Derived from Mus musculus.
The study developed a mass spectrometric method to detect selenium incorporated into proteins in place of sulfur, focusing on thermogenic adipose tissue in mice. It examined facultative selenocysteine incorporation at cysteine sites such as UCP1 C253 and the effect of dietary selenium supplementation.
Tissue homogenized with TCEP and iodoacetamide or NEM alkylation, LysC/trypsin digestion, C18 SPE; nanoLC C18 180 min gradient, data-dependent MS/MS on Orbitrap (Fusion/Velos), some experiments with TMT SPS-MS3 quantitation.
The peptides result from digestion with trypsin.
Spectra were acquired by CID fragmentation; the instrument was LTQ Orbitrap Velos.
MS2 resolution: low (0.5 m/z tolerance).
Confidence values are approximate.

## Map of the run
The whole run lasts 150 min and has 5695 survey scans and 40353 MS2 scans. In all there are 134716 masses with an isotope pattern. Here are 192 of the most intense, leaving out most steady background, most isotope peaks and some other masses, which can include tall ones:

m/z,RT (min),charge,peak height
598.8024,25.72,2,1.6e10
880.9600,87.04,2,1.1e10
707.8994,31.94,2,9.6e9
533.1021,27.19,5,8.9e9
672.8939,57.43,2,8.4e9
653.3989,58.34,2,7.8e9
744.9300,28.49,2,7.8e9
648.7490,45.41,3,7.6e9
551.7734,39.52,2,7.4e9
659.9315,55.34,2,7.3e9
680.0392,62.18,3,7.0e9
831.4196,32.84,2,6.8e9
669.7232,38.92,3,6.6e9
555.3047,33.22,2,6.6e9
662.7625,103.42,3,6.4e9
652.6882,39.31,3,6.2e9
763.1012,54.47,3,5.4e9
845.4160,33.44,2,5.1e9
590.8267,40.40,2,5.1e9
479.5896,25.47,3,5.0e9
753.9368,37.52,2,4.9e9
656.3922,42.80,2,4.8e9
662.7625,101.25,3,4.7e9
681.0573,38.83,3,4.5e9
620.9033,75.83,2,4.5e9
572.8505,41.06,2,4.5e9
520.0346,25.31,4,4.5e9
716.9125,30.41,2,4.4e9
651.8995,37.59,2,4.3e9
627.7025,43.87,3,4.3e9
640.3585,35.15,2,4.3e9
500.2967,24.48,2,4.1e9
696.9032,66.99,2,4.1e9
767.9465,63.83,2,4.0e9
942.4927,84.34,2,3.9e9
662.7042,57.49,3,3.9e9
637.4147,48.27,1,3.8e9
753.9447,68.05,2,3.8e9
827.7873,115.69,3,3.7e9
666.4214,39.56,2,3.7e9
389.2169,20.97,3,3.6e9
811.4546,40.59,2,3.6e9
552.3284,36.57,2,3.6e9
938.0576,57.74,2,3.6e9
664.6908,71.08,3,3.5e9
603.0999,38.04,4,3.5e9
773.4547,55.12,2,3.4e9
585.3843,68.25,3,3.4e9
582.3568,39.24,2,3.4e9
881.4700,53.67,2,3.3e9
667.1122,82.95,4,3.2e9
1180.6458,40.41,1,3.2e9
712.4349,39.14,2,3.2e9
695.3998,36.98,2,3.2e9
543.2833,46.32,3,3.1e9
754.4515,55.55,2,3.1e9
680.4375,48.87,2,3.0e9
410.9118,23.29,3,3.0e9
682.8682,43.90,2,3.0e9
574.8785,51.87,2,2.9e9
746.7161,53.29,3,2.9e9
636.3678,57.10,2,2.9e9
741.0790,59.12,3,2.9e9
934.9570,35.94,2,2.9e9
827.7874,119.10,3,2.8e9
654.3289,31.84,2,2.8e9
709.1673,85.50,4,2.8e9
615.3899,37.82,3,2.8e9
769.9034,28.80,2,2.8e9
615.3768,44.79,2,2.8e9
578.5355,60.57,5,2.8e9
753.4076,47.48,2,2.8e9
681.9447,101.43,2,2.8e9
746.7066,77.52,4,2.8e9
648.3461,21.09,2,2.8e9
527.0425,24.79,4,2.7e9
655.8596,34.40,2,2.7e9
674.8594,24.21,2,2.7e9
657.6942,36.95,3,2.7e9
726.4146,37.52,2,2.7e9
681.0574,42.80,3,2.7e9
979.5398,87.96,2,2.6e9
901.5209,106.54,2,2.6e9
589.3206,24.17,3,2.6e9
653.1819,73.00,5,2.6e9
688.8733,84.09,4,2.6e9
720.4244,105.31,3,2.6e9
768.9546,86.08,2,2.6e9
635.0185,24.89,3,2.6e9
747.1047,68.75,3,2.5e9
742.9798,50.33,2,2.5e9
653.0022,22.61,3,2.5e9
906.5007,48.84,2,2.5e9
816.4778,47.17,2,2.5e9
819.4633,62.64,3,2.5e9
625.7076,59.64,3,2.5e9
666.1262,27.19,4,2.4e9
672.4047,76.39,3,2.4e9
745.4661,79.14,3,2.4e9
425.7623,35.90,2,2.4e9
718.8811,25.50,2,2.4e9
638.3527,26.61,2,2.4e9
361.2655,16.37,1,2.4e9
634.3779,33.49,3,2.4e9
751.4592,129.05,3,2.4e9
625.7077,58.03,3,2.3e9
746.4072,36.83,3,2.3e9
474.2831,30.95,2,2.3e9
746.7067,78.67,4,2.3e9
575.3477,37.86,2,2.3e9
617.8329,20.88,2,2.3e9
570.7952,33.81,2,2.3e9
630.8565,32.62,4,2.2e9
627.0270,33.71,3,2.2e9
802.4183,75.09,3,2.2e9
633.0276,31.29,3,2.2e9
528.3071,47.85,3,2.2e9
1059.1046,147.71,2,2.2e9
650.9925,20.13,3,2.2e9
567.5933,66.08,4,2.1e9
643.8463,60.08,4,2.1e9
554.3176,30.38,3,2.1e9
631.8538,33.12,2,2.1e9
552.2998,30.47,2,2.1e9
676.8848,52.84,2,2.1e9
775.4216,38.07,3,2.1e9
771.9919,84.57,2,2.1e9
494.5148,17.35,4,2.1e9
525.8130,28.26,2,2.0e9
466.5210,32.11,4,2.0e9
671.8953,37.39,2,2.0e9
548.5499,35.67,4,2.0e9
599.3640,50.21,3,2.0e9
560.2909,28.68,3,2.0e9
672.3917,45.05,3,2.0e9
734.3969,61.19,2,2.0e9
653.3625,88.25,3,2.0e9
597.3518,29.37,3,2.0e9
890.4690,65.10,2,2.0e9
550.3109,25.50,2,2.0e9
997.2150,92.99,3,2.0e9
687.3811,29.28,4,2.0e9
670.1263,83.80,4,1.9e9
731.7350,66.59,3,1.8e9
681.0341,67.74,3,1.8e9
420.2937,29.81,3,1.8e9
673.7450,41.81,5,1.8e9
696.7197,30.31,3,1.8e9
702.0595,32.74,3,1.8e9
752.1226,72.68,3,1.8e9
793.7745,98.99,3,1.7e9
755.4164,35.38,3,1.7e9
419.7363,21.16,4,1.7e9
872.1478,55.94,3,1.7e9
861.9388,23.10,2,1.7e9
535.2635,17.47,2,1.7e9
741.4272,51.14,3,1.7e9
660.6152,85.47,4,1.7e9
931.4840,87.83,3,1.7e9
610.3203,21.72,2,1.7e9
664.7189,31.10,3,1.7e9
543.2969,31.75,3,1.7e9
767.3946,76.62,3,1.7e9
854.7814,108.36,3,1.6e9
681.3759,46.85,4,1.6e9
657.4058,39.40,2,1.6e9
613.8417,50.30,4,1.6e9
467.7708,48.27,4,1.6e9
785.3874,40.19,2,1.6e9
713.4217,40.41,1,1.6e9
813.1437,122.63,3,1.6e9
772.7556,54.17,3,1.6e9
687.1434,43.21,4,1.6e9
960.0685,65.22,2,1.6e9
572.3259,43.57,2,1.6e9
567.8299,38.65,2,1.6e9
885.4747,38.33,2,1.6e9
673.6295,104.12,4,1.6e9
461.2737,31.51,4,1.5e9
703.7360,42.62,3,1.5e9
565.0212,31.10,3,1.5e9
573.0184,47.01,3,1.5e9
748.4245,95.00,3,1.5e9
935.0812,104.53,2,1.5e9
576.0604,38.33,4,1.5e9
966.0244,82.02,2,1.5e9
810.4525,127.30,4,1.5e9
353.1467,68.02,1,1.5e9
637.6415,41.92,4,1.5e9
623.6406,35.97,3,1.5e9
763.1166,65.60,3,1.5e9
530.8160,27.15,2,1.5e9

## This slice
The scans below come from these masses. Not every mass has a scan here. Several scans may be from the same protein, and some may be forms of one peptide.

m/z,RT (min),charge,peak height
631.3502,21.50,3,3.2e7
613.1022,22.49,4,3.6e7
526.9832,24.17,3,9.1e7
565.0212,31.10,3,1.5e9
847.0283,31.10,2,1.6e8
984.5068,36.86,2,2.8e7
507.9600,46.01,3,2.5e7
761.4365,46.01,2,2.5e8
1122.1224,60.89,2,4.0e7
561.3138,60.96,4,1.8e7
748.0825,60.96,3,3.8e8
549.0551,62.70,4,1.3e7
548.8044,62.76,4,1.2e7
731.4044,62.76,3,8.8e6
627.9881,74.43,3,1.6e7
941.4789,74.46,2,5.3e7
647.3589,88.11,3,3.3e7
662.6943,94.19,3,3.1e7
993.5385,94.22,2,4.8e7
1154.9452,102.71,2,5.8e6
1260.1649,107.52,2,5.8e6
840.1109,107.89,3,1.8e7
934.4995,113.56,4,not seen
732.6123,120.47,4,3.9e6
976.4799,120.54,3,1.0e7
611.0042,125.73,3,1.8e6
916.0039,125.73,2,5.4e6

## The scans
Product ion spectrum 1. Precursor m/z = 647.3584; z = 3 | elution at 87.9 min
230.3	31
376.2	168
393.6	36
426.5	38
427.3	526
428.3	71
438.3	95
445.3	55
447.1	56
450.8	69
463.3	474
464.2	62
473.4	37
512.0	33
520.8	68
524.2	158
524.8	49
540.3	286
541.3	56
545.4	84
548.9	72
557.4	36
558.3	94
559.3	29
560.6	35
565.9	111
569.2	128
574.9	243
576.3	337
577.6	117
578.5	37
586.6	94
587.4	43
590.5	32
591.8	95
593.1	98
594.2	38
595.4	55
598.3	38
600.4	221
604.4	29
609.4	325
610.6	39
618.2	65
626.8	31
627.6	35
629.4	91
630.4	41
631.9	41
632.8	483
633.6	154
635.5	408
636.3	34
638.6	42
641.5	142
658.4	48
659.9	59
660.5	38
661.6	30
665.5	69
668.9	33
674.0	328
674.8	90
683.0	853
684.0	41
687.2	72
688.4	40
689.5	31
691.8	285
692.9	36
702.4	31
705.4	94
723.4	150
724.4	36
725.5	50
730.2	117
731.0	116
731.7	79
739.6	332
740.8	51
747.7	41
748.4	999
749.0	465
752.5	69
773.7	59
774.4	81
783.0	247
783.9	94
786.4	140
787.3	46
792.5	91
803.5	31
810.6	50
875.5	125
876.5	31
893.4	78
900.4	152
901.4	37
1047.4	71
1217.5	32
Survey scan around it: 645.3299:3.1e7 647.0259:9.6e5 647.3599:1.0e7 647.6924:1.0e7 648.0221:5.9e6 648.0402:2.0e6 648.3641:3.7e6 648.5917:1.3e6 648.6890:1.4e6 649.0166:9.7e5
Annotated peaks: 376.2 is y1 | 463.3 is y2 | 576.3 is y3 | 723.4 is y4 | 792.5 is y5 | 893.4 is y6 | 520.8 is y7^2 | 545.4 is b3 | 658.4 is b4 | 786.4 is b5 | 900.4 is b6 | 1047.4 is b7 | 524.2 is b7^2 | 574.9 is b8^2 | 1217.5 is b9 | 609.4 is b9^2 | 683.0 is b10^2 | 739.6 is b11^2 | 783.0 is b12^2 | 445.3 is y2-H2O | 558.3 is y3-H2O | 705.4 is y4-H2O | 774.4 is y5-H2O | 875.5 is y6-H2O | 438.3 is y6-H2O^2 | 632.8 is y9-H2O^2 | 565.9 is b8-H2O^2 | 600.4 is b9-H2O^2 | 674.0 is b10-H2O^2 | 641.5 is parent-H2O^3 | 464.2 is y2+i | 724.4 is y4+i | 787.3 is b5+i | 901.4 is b6+i
Putative peptide: [+229.1629]-EADIQNFTS[-18.0106]FISK[+229.1629]
Match confidence: 55%
Could also be: [+229.1629]-EADIQNFT[-18.0106]SFISK[+229.1629] (prob. 35%)
Protein: Enoyl-CoA delta isomerase 1, mitochondrial (Eci1, P42125)

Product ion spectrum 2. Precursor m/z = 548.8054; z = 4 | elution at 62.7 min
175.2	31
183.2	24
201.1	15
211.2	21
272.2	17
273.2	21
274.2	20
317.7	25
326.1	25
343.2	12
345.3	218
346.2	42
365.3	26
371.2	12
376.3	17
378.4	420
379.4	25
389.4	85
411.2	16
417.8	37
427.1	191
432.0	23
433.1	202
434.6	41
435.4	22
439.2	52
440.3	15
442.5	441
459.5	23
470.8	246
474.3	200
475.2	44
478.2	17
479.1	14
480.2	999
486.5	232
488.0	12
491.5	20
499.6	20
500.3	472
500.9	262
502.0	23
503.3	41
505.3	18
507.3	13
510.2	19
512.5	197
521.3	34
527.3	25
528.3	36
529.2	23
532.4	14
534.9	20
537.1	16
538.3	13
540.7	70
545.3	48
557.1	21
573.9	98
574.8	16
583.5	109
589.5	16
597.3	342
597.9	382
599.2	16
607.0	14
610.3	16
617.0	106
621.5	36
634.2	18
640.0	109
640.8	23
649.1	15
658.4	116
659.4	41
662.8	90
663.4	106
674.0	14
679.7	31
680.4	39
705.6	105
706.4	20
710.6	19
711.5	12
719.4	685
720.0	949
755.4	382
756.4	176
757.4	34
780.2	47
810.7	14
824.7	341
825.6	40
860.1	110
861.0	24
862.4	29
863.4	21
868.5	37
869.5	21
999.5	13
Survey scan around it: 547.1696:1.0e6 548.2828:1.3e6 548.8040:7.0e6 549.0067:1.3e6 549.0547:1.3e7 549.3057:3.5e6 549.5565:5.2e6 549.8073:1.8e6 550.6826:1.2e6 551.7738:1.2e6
Annotated peaks: 175.2 is y1 | 345.3 is y3 | 474.3 is y4 | 545.3 is y5 | 658.4 is y6 | 755.4 is y7 | 378.4 is y7^2 | 868.5 is y8 | 597.3 is y10^2 | 862.4 is b6 | 500.3 is b7^2 | 662.8 is b9^2 | 442.5 is b9^3 | 719.4 is b10^2 | 480.2 is b10^3 | 512.5 is b11^3 | 824.7 is b12^2 | 860.1 is b13^2 | 573.9 is b13^3 | 617.0 is b14^3 | 527.3 is y5-H2O | 475.2 is y4+i | 659.4 is y6+i | 756.4 is y7+i | 869.5 is y8+i
Putative peptide: [+229.1629]-LGPHIDHPC[+125.0477]LPLAEAVR
Match confidence: 99%
Protein: E3 ubiquitin-protein ligase TRIM56 (Trim56, Q80VI1)

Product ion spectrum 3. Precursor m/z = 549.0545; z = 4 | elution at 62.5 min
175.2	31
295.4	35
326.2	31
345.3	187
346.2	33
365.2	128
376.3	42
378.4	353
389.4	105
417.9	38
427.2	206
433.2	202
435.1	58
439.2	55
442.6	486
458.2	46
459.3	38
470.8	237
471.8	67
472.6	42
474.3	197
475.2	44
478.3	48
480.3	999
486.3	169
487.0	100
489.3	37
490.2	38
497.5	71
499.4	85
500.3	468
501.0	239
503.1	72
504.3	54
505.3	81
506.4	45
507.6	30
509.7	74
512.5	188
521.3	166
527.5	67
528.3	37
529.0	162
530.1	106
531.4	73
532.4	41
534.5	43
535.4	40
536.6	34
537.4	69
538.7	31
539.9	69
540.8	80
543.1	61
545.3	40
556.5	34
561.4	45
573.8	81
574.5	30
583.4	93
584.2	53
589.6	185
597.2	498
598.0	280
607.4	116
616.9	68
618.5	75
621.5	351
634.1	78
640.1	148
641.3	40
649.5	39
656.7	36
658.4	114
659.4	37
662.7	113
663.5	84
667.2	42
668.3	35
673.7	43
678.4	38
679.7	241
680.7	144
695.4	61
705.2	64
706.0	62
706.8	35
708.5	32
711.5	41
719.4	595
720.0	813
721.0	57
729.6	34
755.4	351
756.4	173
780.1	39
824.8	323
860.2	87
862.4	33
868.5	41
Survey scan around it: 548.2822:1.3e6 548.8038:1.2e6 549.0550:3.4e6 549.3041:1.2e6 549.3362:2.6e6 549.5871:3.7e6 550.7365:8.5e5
Annotated peaks: 175.2 is y1 | 345.3 is y3 | 474.3 is y4 | 545.3 is y5 | 658.4 is y6 | 755.4 is y7 | 378.4 is y7^2 | 868.5 is y8 | 597.2 is y10^2 | 862.4 is b6 | 500.3 is b7^2 | 442.6 is b9^3 | 719.4 is b10^2 | 480.3 is b10^3 | 512.5 is b11^3 | 824.8 is b12^2 | 860.2 is b13^2 | 573.8 is b13^3 | 475.2 is y4+i | 659.4 is y6+i | 756.4 is y7+i
Putative peptide: [+229.1629]-LGPHIDHPC[+125.0477]LPLAEAVR isolated at M+1
Match confidence: 99%
Protein: E3 ubiquitin-protein ligase TRIM56 (Trim56, Q80VI1)

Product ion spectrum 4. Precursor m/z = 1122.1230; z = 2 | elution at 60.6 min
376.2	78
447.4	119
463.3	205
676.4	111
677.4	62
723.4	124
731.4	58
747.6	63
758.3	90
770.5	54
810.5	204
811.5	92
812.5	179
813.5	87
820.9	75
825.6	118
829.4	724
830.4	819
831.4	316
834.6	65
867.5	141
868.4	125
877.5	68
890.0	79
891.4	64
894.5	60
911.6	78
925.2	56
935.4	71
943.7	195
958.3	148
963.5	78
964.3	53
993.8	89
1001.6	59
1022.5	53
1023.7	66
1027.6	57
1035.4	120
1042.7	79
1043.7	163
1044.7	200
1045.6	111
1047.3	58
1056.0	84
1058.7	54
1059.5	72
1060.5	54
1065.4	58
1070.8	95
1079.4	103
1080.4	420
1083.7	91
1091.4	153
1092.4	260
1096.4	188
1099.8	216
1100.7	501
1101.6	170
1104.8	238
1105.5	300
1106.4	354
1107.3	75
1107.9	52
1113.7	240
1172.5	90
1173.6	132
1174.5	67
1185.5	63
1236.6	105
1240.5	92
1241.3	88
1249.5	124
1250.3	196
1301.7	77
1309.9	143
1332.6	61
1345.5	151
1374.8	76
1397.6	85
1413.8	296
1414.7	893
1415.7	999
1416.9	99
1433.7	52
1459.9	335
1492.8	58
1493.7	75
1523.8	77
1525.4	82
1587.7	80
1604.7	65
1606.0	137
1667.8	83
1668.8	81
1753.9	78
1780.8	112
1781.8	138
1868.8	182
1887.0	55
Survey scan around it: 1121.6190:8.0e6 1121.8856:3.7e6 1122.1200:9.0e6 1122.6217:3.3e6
Annotated peaks: 376.2 is y1 | 463.3 is y2 | 723.4 is y4 | 810.5 is y5 | 911.6 is y6 | 1058.7 is y7 | 1173.6 is y8 | 1301.7 is y9 | 1414.7 is y10 | 943.7 is y14^2 | 829.4 is b5 | 1070.8 is b7 | 1185.5 is b8 | 1332.6 is b9 | 1433.7 is b10 | 1667.8 is b12 | 1780.8 is b13 | 894.5 is y6-NH3 | 1397.6 is y10-NH3 | 812.5 is b5-NH3 | 1415.7 is b10-H2O | 1492.8 is a11 | 813.5 is b5-NH3+i | 1174.5 is y8+i | 1416.9 is b10-H2O+i | 1668.8 is b12+i | 1781.8 is b13+i
Putative peptide: [+229.1629]-QREADIQN[+0.9840]FTSFISK[+229.1629]
Match confidence: 70%
Could also be: [+229.1629]-QREADIQ[+0.9840]NFTSFISK[+229.1629] (prob. 5%); [+229.1629]-Q[+0.9840]READIQNFTSFISK[+229.1629] (prob. 5%); [+229.1629]-QREADIQNFTSFISK[+229.1629] isolated at M+1 (prob. 5%)
Protein: Enoyl-CoA delta isomerase 1, mitochondrial (Eci1, P42125)

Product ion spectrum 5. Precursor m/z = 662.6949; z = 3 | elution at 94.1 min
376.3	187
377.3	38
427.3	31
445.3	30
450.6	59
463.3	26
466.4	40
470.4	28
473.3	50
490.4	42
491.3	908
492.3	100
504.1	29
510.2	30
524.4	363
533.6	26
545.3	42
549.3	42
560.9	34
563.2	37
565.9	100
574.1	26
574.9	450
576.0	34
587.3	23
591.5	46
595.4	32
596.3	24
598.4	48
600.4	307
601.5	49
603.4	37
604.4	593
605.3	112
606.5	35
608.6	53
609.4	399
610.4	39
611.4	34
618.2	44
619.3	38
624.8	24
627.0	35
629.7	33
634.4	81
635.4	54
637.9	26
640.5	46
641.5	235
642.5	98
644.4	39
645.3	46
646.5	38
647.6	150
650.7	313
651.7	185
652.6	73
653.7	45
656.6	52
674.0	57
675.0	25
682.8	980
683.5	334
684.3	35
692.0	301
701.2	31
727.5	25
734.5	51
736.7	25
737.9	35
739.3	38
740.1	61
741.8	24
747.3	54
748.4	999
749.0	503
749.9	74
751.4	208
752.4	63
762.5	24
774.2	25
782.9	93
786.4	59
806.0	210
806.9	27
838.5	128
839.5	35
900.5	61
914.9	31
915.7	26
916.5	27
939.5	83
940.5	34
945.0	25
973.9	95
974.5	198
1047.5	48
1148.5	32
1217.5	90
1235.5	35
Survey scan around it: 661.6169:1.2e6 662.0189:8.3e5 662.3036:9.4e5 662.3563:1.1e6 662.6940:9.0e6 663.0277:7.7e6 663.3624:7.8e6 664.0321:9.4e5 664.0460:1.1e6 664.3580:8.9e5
Annotated peaks: 376.3 is y1 | 491.3 is y2 | 604.4 is y3 | 751.4 is y4 | 838.5 is y5 | 939.5 is y6 | 545.3 is b3 | 786.4 is b5 | 900.5 is b6 | 1047.5 is b7 | 524.4 is b7^2 | 1148.5 is b8 | 574.9 is b8^2 | 1235.5 is b9 | 692.0 is b10^2 | 748.4 is b11^2 | 565.9 is b8-H2O^2 | 1217.5 is b9-H2O | 609.4 is b9-H2O^2 | 682.8 is b10-H2O^2 | 377.3 is y1+i | 492.3 is y2+i | 605.3 is y3+i | 752.4 is y4+i | 839.5 is y5+i | 940.5 is y6+i
Putative peptide: [+229.1629]-EADIQNFTSFIS[+27.9949]K[+229.1629]
Match confidence: 90%
Protein: Enoyl-CoA delta isomerase 1, mitochondrial (Eci1, P42125)

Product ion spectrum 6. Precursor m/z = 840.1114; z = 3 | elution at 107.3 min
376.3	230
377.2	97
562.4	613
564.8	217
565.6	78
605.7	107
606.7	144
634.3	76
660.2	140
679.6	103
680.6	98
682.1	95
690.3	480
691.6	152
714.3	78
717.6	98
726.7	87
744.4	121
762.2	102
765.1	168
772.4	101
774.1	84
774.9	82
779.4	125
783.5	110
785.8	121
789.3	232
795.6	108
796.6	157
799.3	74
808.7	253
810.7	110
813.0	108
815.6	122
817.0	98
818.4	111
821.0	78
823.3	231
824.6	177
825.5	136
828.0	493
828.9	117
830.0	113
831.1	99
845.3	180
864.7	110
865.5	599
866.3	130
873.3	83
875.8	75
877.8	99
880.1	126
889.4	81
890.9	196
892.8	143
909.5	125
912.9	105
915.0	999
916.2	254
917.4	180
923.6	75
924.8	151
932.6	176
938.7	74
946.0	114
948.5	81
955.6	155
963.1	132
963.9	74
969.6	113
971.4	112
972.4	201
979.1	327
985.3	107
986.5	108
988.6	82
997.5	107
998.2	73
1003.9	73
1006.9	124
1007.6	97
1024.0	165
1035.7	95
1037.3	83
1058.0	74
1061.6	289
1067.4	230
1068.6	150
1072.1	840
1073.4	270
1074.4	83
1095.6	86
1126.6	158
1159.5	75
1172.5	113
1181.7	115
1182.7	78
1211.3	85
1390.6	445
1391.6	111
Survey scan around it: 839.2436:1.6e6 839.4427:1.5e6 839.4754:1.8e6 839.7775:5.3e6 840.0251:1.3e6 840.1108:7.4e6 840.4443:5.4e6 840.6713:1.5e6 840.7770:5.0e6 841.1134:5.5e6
Annotated peaks: 376.3 is y1 | 562.4 is y2 | 690.3 is y3 | 789.3 is y4 | 1007.6 is y14^2 | 1073.4 is b6 | 1390.6 is b9 | 744.4 is b10^2 | 808.7 is b11^2 | 865.5 is b12^2 | 915.0 is b13^2 | 979.1 is b14^2 | 1072.1 is b15^2 | 772.4 is y4-NH3 | 714.3 is y10-H2O^2 | 1074.4 is b6+i | 1391.6 is b9+i
Putative peptide: [+229.1629]-QFVLQC[+125.0477]DSDPELVQWK[+229.1629]
Match confidence: 99%
Protein: Beta-adrenergic receptor kinase 1 (Grk2, Q99MK8)

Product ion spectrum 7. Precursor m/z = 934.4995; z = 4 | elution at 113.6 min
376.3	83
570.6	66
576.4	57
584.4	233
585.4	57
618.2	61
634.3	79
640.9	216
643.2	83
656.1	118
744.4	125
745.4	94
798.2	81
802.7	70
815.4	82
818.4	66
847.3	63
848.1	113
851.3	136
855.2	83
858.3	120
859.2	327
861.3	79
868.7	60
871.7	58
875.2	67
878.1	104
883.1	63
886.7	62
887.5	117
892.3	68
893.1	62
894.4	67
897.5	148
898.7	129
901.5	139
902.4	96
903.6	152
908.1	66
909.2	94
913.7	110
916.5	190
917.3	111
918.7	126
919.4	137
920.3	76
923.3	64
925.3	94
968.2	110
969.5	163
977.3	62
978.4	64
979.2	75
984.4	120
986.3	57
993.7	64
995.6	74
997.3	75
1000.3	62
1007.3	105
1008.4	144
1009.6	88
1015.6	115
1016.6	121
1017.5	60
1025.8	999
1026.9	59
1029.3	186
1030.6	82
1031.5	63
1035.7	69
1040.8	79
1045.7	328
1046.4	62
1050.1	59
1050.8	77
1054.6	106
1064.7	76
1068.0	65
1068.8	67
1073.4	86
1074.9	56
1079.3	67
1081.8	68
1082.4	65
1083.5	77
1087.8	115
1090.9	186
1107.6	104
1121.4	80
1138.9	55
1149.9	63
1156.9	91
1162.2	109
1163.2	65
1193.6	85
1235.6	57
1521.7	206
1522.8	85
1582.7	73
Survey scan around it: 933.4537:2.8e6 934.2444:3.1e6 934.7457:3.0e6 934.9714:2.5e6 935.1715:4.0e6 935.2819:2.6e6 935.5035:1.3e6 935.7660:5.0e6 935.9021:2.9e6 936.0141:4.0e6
Annotated peaks: no ion series assigned
Putative peptide: none found

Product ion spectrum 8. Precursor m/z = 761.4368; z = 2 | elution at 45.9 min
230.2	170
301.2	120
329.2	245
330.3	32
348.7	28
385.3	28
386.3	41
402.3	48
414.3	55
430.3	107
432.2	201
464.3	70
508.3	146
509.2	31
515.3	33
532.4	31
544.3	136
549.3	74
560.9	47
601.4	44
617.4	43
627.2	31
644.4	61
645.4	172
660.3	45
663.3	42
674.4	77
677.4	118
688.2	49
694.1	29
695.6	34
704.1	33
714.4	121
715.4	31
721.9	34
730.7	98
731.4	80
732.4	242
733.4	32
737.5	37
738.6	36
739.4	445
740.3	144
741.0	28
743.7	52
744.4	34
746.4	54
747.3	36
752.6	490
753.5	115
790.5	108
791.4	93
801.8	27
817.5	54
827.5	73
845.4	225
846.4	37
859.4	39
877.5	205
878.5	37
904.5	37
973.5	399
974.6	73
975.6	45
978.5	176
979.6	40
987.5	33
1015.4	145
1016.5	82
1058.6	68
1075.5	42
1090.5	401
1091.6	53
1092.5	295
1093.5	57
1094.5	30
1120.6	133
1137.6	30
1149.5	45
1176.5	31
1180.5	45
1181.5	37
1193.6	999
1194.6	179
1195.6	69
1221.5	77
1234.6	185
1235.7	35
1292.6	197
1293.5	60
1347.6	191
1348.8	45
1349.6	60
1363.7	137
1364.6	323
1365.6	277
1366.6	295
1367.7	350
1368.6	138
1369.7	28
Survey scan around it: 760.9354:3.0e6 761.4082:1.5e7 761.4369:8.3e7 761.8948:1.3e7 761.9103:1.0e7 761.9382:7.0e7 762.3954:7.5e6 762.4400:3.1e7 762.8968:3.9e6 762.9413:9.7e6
Annotated peaks: 549.3 is y4 | 677.4 is y5 | 790.5 is y6 | 877.5 is y7 | 978.5 is y8 | 1092.5 is y9 | 1193.6 is y10 | 329.2 is b1 | 430.3 is b2 | 544.3 is b3 | 645.4 is b4 | 732.4 is b5 | 845.4 is b6 | 973.5 is b7 | 1120.6 is b8 | 1234.6 is b9 | 1347.6 is b10 | 660.3 is y5-NH3 | 859.4 is y7-H2O | 1075.5 is y9-NH3 | 1176.5 is y10-NH3 | 627.2 is b4-H2O | 714.4 is b5-H2O | 827.5 is b6-H2O | 301.2 is a1 | 617.4 is a4 | 752.6 is parent-H2O^2 | 733.4 is b5+i | 846.4 is b6+i | 878.5 is y7+i | 974.6 is b7+i | 979.6 is y8+i | 1093.5 is y9+i | 1194.6 is y10+i | 1235.7 is b9+i | 1348.8 is b10+i
Putative peptide: [+229.1629]-VTNTSIQFNLR
Match confidence: 99%
Protein: Patatin-like phospholipase domain-containing protein 2 (Pnpla2, Q8BJ56)

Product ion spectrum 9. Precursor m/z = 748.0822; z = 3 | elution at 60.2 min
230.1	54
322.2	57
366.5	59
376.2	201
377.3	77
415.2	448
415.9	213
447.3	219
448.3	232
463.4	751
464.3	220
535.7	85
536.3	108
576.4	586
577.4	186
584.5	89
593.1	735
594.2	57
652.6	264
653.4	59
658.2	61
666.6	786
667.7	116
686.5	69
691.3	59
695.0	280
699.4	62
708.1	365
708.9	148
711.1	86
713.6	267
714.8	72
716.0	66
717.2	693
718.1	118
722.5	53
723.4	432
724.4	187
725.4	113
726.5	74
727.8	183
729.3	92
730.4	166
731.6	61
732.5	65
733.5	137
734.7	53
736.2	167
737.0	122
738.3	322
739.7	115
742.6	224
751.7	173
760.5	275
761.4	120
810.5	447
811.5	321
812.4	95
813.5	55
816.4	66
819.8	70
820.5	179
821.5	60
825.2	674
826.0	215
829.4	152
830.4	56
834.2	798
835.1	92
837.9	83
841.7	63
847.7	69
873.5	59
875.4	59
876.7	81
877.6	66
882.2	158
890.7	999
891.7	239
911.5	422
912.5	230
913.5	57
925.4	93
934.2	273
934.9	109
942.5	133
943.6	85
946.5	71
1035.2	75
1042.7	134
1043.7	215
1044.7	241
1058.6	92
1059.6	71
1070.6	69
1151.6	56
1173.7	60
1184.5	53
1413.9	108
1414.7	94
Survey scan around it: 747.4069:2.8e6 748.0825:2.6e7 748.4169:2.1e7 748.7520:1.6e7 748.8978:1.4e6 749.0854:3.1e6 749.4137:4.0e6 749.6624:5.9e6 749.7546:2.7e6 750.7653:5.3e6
Annotated peaks: 376.2 is y1 | 463.4 is y2 | 576.4 is y3 | 723.4 is y4 | 810.5 is y5 | 911.5 is y6 | 1058.6 is y7 | 1413.9 is y10 | 322.2 is b3^2 | 829.4 is b5 | 415.2 is b5^2 | 942.5 is b6 | 1070.6 is b7 | 535.7 is b7^2 | 1184.5 is b8 | 593.1 is b8^2 | 666.6 is b9^2 | 717.2 is b10^2 | 760.5 is b11^2 | 834.2 is b12^2 | 890.7 is b13^2 | 934.2 is b14^2 or y14-H2O^2 | 464.3 is y2+i | 577.4 is y3+i | 724.4 is y4+i | 830.4 is b5+i | 912.5 is y6+i | 943.6 is b6+i | 1059.6 is y7+i | 1414.7 is y10+i
Putative peptide: [+229.1629]-QREADIQNFTSFISK[+229.1629]
Match confidence: 99%
Protein: Enoyl-CoA delta isomerase 1, mitochondrial (Eci1, P42125)

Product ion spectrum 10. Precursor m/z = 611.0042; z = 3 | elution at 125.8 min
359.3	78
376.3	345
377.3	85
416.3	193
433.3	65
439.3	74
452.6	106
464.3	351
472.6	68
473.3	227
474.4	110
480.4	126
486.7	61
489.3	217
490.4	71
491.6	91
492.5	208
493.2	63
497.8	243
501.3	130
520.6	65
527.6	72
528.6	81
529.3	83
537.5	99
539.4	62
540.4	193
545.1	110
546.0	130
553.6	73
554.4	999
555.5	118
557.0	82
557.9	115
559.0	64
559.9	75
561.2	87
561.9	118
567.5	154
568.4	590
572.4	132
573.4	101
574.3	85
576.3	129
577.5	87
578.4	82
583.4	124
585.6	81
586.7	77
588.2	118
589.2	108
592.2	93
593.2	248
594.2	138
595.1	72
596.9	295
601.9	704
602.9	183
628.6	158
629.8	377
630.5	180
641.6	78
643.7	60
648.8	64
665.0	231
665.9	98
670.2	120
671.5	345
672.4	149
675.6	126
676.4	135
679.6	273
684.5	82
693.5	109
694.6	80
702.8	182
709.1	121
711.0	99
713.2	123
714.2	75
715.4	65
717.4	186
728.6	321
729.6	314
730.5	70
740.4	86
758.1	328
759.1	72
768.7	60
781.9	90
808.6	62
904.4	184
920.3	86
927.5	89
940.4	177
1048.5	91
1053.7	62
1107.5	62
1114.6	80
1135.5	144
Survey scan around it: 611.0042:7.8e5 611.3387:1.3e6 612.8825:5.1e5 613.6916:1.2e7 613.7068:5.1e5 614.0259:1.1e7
Annotated peaks: 376.3 is y1 | 489.3 is y2 | 717.4 is y3 | 927.5 is y5 | 464.3 is y5^2 | 676.4 is b4 | 904.4 is b5 | 501.3 is b6^2 | 1114.6 is b7 | 557.9 is b7^2 | 728.6 is b9^2 | 377.3 is y1+i | 490.4 is y2+i
Putative peptide: [+229.1629]-EGFLC[+125.0477]PLC[+125.0477]LK[+229.1629]
Match confidence: 90%
Protein: Rabenosyn-5 (Rbsn, Q80Y56)

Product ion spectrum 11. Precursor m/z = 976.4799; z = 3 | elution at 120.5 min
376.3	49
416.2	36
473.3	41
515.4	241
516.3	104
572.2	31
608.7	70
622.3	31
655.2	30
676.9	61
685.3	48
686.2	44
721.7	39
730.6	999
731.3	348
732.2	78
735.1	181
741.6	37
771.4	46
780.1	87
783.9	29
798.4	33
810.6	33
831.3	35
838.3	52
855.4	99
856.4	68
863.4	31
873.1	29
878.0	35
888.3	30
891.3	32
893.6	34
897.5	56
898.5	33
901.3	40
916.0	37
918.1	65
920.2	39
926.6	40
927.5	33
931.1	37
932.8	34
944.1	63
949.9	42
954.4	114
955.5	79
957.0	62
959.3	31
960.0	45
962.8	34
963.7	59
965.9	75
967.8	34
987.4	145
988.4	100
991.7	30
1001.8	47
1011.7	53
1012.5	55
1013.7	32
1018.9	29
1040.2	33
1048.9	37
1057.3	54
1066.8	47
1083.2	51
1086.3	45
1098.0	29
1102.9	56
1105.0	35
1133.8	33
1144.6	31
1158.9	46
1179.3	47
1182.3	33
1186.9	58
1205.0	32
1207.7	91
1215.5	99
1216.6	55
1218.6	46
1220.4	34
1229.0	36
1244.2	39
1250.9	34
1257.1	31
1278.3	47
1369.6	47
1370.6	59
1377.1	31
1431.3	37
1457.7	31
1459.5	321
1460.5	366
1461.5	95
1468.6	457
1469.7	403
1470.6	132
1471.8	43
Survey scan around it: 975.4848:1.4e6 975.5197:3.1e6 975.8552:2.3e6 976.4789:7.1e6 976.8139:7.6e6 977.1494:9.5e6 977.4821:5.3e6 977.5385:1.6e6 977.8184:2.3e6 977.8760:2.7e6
Annotated peaks: 376.3 is y1 | 987.4 is y6 | 1215.5 is y7 | 1459.5 is y9 | 730.6 is y9^2 | 780.1 is y10^2 | 416.2 is b2 | 515.4 is b3 | 798.4 is b5 | 897.5 is b6 | 1011.7 is b7 | 1369.6 is b10 | 1468.6 is b11 | 735.1 is b11^2 | 516.3 is b3+i | 898.5 is b6+i | 988.4 is y6+i | 1216.6 is y7+i | 1460.5 is y9+i | 1469.7 is b11+i
Putative peptide: [+229.1629]-SVVPWVNDQDVPFC[+125.0477]PDC[+125.0477]GNK[+229.1629]
Match confidence: 99%
Protein: Rabenosyn-5 (Rbsn, Q80Y56)

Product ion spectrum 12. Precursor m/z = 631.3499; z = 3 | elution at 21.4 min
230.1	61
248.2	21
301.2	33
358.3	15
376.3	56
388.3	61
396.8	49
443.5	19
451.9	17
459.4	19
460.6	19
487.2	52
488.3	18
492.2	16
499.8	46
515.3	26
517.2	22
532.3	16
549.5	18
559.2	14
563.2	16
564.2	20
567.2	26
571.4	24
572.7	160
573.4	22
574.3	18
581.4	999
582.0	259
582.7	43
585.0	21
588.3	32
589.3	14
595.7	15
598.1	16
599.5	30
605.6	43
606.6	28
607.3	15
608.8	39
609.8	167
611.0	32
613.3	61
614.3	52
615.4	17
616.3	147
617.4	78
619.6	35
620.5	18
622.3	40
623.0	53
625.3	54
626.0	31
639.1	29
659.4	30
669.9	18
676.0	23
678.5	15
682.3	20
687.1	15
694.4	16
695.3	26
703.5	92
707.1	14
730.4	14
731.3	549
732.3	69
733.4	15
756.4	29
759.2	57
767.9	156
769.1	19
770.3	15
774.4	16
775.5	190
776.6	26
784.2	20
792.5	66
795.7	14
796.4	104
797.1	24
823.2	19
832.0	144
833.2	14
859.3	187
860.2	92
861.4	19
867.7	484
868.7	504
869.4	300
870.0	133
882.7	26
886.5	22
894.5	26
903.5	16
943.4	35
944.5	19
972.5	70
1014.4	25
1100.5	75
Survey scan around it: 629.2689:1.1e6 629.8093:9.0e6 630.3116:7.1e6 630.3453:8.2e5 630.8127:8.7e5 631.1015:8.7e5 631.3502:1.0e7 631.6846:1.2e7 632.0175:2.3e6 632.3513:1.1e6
Annotated peaks: 376.3 is y1 | 792.5 is y4 | 396.8 is y4^2 | 581.4 is y7^2 | 703.5 is y9^2 | 767.9 is y10^2 | 796.4 is y11^2 | 301.2 is b1 | 487.2 is b3 | 616.3 is b4 | 731.3 is b5 | 859.3 is b6 | 972.5 is b7 | 1100.5 is b8 | 515.3 is y2-NH3 | 775.5 is y4-NH3 | 488.3 is b3+i | 617.4 is b4+i | 732.3 is b5+i | 776.6 is y4-NH3+i | 860.2 is b6+i
Putative peptide: [+229.1629]-AGEEDQLQPYRK[+229.1629]
Match confidence: 99%
Protein: Patatin-like phospholipase domain-containing protein 2 (Pnpla2, Q8BJ56)

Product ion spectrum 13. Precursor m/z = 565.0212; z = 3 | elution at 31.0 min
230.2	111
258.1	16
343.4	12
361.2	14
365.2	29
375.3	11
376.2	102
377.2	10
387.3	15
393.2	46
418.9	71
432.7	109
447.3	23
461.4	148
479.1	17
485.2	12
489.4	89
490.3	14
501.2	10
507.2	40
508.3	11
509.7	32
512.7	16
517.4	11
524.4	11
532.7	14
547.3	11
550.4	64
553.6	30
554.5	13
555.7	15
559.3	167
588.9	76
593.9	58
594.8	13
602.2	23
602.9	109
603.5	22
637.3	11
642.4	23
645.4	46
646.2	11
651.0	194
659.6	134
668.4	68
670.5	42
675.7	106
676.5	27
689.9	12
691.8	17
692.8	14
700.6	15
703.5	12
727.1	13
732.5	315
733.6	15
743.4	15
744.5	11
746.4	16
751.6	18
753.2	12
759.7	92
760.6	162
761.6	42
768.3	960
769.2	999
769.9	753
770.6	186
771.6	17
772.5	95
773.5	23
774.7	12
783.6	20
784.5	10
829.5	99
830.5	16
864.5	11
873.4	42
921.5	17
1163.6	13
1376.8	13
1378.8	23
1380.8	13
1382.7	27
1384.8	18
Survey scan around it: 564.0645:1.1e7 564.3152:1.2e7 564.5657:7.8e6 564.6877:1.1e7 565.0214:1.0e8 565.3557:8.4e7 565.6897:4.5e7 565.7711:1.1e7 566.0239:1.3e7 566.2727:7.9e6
Annotated peaks: 376.2 is y1 | 489.4 is y2 | 772.5 is y4 | 829.5 is y5 | 393.2 is b1 | 507.2 is b2 | 432.7 is b3^2 | 461.4 is b4^2 | 509.7 is b5^2 | 602.9 is b6^2 | 659.6 is b7^2 | 365.2 is a1 | 559.3 is parent-H2O^3 | 377.2 is y1+i | 490.3 is y2+i | 508.3 is b2+i | 773.5 is y4+i | 830.5 is y5+i
Putative peptide: [+229.1629]-YNK[+229.1629]GPWLK[+229.1629]
Match confidence: 99%
Protein: NADH dehydrogenase [ubiquinone] 1 alpha subcomplex subunit 10, mitochondrial (Ndufa10, Q99LC3)

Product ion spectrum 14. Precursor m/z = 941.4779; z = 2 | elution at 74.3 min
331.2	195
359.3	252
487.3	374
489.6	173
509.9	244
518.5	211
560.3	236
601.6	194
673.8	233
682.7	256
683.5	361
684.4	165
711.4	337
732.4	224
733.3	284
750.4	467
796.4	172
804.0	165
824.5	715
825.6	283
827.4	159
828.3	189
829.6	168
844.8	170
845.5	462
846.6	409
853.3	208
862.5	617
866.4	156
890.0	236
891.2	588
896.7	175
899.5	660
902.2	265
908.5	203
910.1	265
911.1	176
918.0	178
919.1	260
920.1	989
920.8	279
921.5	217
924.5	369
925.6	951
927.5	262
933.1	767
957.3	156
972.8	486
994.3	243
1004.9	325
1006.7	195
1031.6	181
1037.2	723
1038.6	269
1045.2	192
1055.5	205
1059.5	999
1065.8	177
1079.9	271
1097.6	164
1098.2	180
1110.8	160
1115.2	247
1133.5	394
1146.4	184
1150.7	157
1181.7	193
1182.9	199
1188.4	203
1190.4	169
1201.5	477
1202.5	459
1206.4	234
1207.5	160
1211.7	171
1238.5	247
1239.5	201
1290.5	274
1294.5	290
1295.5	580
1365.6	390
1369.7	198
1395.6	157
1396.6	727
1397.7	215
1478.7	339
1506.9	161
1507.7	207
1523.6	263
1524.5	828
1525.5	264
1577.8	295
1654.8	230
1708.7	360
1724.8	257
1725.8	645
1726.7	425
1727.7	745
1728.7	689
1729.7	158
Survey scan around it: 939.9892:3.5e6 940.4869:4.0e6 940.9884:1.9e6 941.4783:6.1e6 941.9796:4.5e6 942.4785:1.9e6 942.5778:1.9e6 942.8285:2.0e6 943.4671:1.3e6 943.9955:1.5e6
Annotated peaks: 518.5 is y4 | 1037.2 is y7 | 1150.7 is y8 | 1294.5 is y10 | 1395.6 is y11 | 1523.6 is y12 | 359.3 is b1 | 487.3 is b2 | 732.4 is b5 | 845.5 is b6 | 1201.5 is b8 | 827.4 is b6-H2O | 828.3 is b6-NH3 | 1055.5 is b7-H2O | 331.2 is a1 | 560.3 is a3
Putative peptide: [+229.1629]-EQTGSIC[+125.0477]QYLVMR
Match confidence: 90%
Protein: Patatin-like phospholipase domain-containing protein 2 (Pnpla2, Q8BJ56)

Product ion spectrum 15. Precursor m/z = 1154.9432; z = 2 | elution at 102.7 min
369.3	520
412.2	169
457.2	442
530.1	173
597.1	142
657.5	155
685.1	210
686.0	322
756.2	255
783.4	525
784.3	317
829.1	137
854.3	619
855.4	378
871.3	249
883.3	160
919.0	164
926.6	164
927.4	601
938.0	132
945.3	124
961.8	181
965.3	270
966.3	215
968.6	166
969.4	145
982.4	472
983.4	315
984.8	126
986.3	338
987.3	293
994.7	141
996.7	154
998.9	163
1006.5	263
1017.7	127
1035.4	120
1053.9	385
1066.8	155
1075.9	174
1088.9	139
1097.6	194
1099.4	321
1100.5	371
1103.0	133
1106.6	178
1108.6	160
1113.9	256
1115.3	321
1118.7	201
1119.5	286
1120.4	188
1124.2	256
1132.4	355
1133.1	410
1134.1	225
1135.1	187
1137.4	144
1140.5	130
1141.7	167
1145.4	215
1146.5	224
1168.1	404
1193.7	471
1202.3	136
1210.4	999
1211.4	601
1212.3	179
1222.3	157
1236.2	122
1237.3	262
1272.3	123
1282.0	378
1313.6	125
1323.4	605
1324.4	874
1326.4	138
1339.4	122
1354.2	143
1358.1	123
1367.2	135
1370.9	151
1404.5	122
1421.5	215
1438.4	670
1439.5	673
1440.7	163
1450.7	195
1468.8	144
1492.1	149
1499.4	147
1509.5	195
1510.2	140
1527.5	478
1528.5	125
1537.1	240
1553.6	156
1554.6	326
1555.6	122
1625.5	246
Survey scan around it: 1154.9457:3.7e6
Annotated peaks: 369.3 is y3 | 783.4 is y6 | 854.3 is y7 | 982.4 is y8 | 1210.4 is y9 | 1323.4 is y10 | 1438.4 is y11 | 1553.6 is y12 | 457.2 is b3 | 685.1 is b4 | 756.2 is b5 | 871.3 is b6 | 986.3 is b7 | 1099.4 is b8 | 965.3 is y8-NH3 | 1421.5 is y11-NH3 | 1509.5 is b11-NH3 | 784.3 is y6+i | 855.4 is y7+i | 983.4 is y8+i | 1211.4 is y9+i | 1439.5 is y11+i
Putative peptide: C[+125.0477]LDC[+125.0477]ADDLC[+125.0477]QAC[+125.0477]ADGHR
Match confidence: 99%
Protein: E3 ubiquitin-protein ligase TRIM56 (Trim56, Q80VI1)

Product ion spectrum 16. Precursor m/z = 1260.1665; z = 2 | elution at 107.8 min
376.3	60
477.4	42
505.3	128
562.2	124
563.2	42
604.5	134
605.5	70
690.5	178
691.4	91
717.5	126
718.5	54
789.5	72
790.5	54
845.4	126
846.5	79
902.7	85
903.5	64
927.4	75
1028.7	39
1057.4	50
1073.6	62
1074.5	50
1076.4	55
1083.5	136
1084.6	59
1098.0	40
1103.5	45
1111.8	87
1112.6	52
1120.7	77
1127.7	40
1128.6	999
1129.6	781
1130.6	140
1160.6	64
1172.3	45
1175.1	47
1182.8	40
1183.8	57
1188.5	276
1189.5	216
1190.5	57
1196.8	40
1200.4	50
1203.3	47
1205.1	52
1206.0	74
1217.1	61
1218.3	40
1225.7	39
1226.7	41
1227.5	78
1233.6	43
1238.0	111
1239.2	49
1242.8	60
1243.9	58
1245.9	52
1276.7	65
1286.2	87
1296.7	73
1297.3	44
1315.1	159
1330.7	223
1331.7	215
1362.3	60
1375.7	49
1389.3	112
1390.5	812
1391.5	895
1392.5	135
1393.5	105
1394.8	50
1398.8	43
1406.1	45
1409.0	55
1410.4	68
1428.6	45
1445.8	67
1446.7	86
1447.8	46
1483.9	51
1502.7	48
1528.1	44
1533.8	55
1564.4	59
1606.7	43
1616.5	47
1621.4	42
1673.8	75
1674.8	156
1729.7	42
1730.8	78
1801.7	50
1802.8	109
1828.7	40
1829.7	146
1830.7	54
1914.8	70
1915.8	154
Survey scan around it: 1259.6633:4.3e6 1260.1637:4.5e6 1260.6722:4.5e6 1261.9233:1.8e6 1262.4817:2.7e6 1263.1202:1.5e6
Annotated peaks: 376.3 is y1 | 562.2 is y2 | 690.5 is y3 | 789.5 is y4 | 902.7 is y5 | 1128.6 is y7 | 1330.7 is y9 | 1445.8 is y10 | 1673.8 is y11 | 1801.7 is y12 | 505.3 is b2 | 604.5 is b3 | 717.5 is b4 | 845.4 is b5 | 1073.6 is b6 | 1188.5 is b7 | 1390.5 is b9 | 1729.7 is b12 | 1225.7 is y8-H2O | 477.4 is a2 | 1160.6 is a7 | 563.2 is y2+i | 605.5 is b3+i | 691.4 is y3+i | 718.5 is b4+i | 846.5 is b5+i | 1074.5 is b6+i | 1129.6 is y7+i | 1189.5 is b7+i | 1331.7 is y9+i
Putative peptide: [+229.1629]-QFVLQC[+125.0477]DSDPELVQWK[+229.1629] isolated at M+1
Match confidence: 95%
Protein: Beta-adrenergic receptor kinase 1 (Grk2, Q99MK8)

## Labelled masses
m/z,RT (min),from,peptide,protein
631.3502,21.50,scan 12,[+229.1629]-AGEEDQLQPYRK[+229.1629],Pnpla2
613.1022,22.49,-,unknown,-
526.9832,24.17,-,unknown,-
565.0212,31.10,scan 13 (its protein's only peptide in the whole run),[+229.1629]-YNK[+229.1629]GPWLK[+229.1629],Ndufa10 (rests on one peptide)
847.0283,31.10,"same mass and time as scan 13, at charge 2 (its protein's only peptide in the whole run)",[+229.1629]-YNK[+229.1629]GPWLK[+229.1629],Ndufa10 (rests on one peptide)
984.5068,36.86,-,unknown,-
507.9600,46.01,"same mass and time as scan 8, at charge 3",[+229.1629]-VTNTSIQFNLR,Pnpla2
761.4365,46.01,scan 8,[+229.1629]-VTNTSIQFNLR,Pnpla2
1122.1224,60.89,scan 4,[+229.1629]-QREADIQN[+0.9840]FTSFISK[+229.1629] (uncertain),Eci1
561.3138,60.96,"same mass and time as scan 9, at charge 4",[+229.1629]-QREADIQNFTSFISK[+229.1629],Eci1
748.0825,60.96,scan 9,[+229.1629]-QREADIQNFTSFISK[+229.1629],Eci1
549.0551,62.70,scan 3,[+229.1629]-LGPHIDHPC[+125.0477]LPLAEAVR isolated at M+1,Trim56
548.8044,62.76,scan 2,[+229.1629]-LGPHIDHPC[+125.0477]LPLAEAVR,Trim56
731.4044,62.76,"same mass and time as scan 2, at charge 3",[+229.1629]-LGPHIDHPC[+125.0477]LPLAEAVR,Trim56
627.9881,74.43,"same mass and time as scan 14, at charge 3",[+229.1629]-EQTGSIC[+125.0477]QYLVMR,Pnpla2
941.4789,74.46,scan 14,[+229.1629]-EQTGSIC[+125.0477]QYLVMR,Pnpla2
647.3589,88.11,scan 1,[+229.1629]-EADIQNFTS[-18.0106]FISK[+229.1629] (site uncertain),Eci1
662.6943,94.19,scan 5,[+229.1629]-EADIQNFTSFIS[+27.9949]K[+229.1629],Eci1
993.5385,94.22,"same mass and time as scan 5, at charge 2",[+229.1629]-EADIQNFTSFIS[+27.9949]K[+229.1629],Eci1
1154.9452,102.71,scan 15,C[+125.0477]LDC[+125.0477]ADDLC[+125.0477]QAC[+125.0477]ADGHR,Trim56
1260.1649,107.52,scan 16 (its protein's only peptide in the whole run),[+229.1629]-QFVLQC[+125.0477]DSDPELVQWK[+229.1629] isolated at M+1,Grk2 (rests on one peptide)
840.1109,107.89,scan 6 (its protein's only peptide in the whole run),[+229.1629]-QFVLQC[+125.0477]DSDPELVQWK[+229.1629],Grk2 (rests on one peptide)
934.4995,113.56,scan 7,unknown,-
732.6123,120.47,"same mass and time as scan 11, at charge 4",[+229.1629]-SVVPWVNDQDVPFC[+125.0477]PDC[+125.0477]GNK[+229.1629],Rbsn
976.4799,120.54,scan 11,[+229.1629]-SVVPWVNDQDVPFC[+125.0477]PDC[+125.0477]GNK[+229.1629],Rbsn
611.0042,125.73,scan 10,[+229.1629]-EGFLC[+125.0477]PLC[+125.0477]LK[+229.1629],Rbsn
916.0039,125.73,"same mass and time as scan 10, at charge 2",[+229.1629]-EGFLC[+125.0477]PLC[+125.0477]LK[+229.1629],Rbsn

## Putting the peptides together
- Scans 1, 4, 5 and 9: 2 peptides of Enoyl-CoA delta isomerase 1, mitochondrial (Eci1, P42125). These scans cover residues 256-270 of its 289 residues.
- Scans 2, 3 and 15: 2 peptides of E3 ubiquitin-protein ligase TRIM56 (Trim56, Q80VI1). These scans cover residues 120-136 and 194-210 of its 734 residues.
- Scans 8, 12 and 14: 3 peptides of Patatin-like phospholipase domain-containing protein 2 (Pnpla2, Q8BJ56). These scans cover residues 207-217, 284-295 and 370-382 of its 486 residues.
- Scans 10 and 11: 2 peptides of Rabenosyn-5 (Rbsn, Q80Y56). These scans cover residues 12-21 and 149-168 of its 783 residues.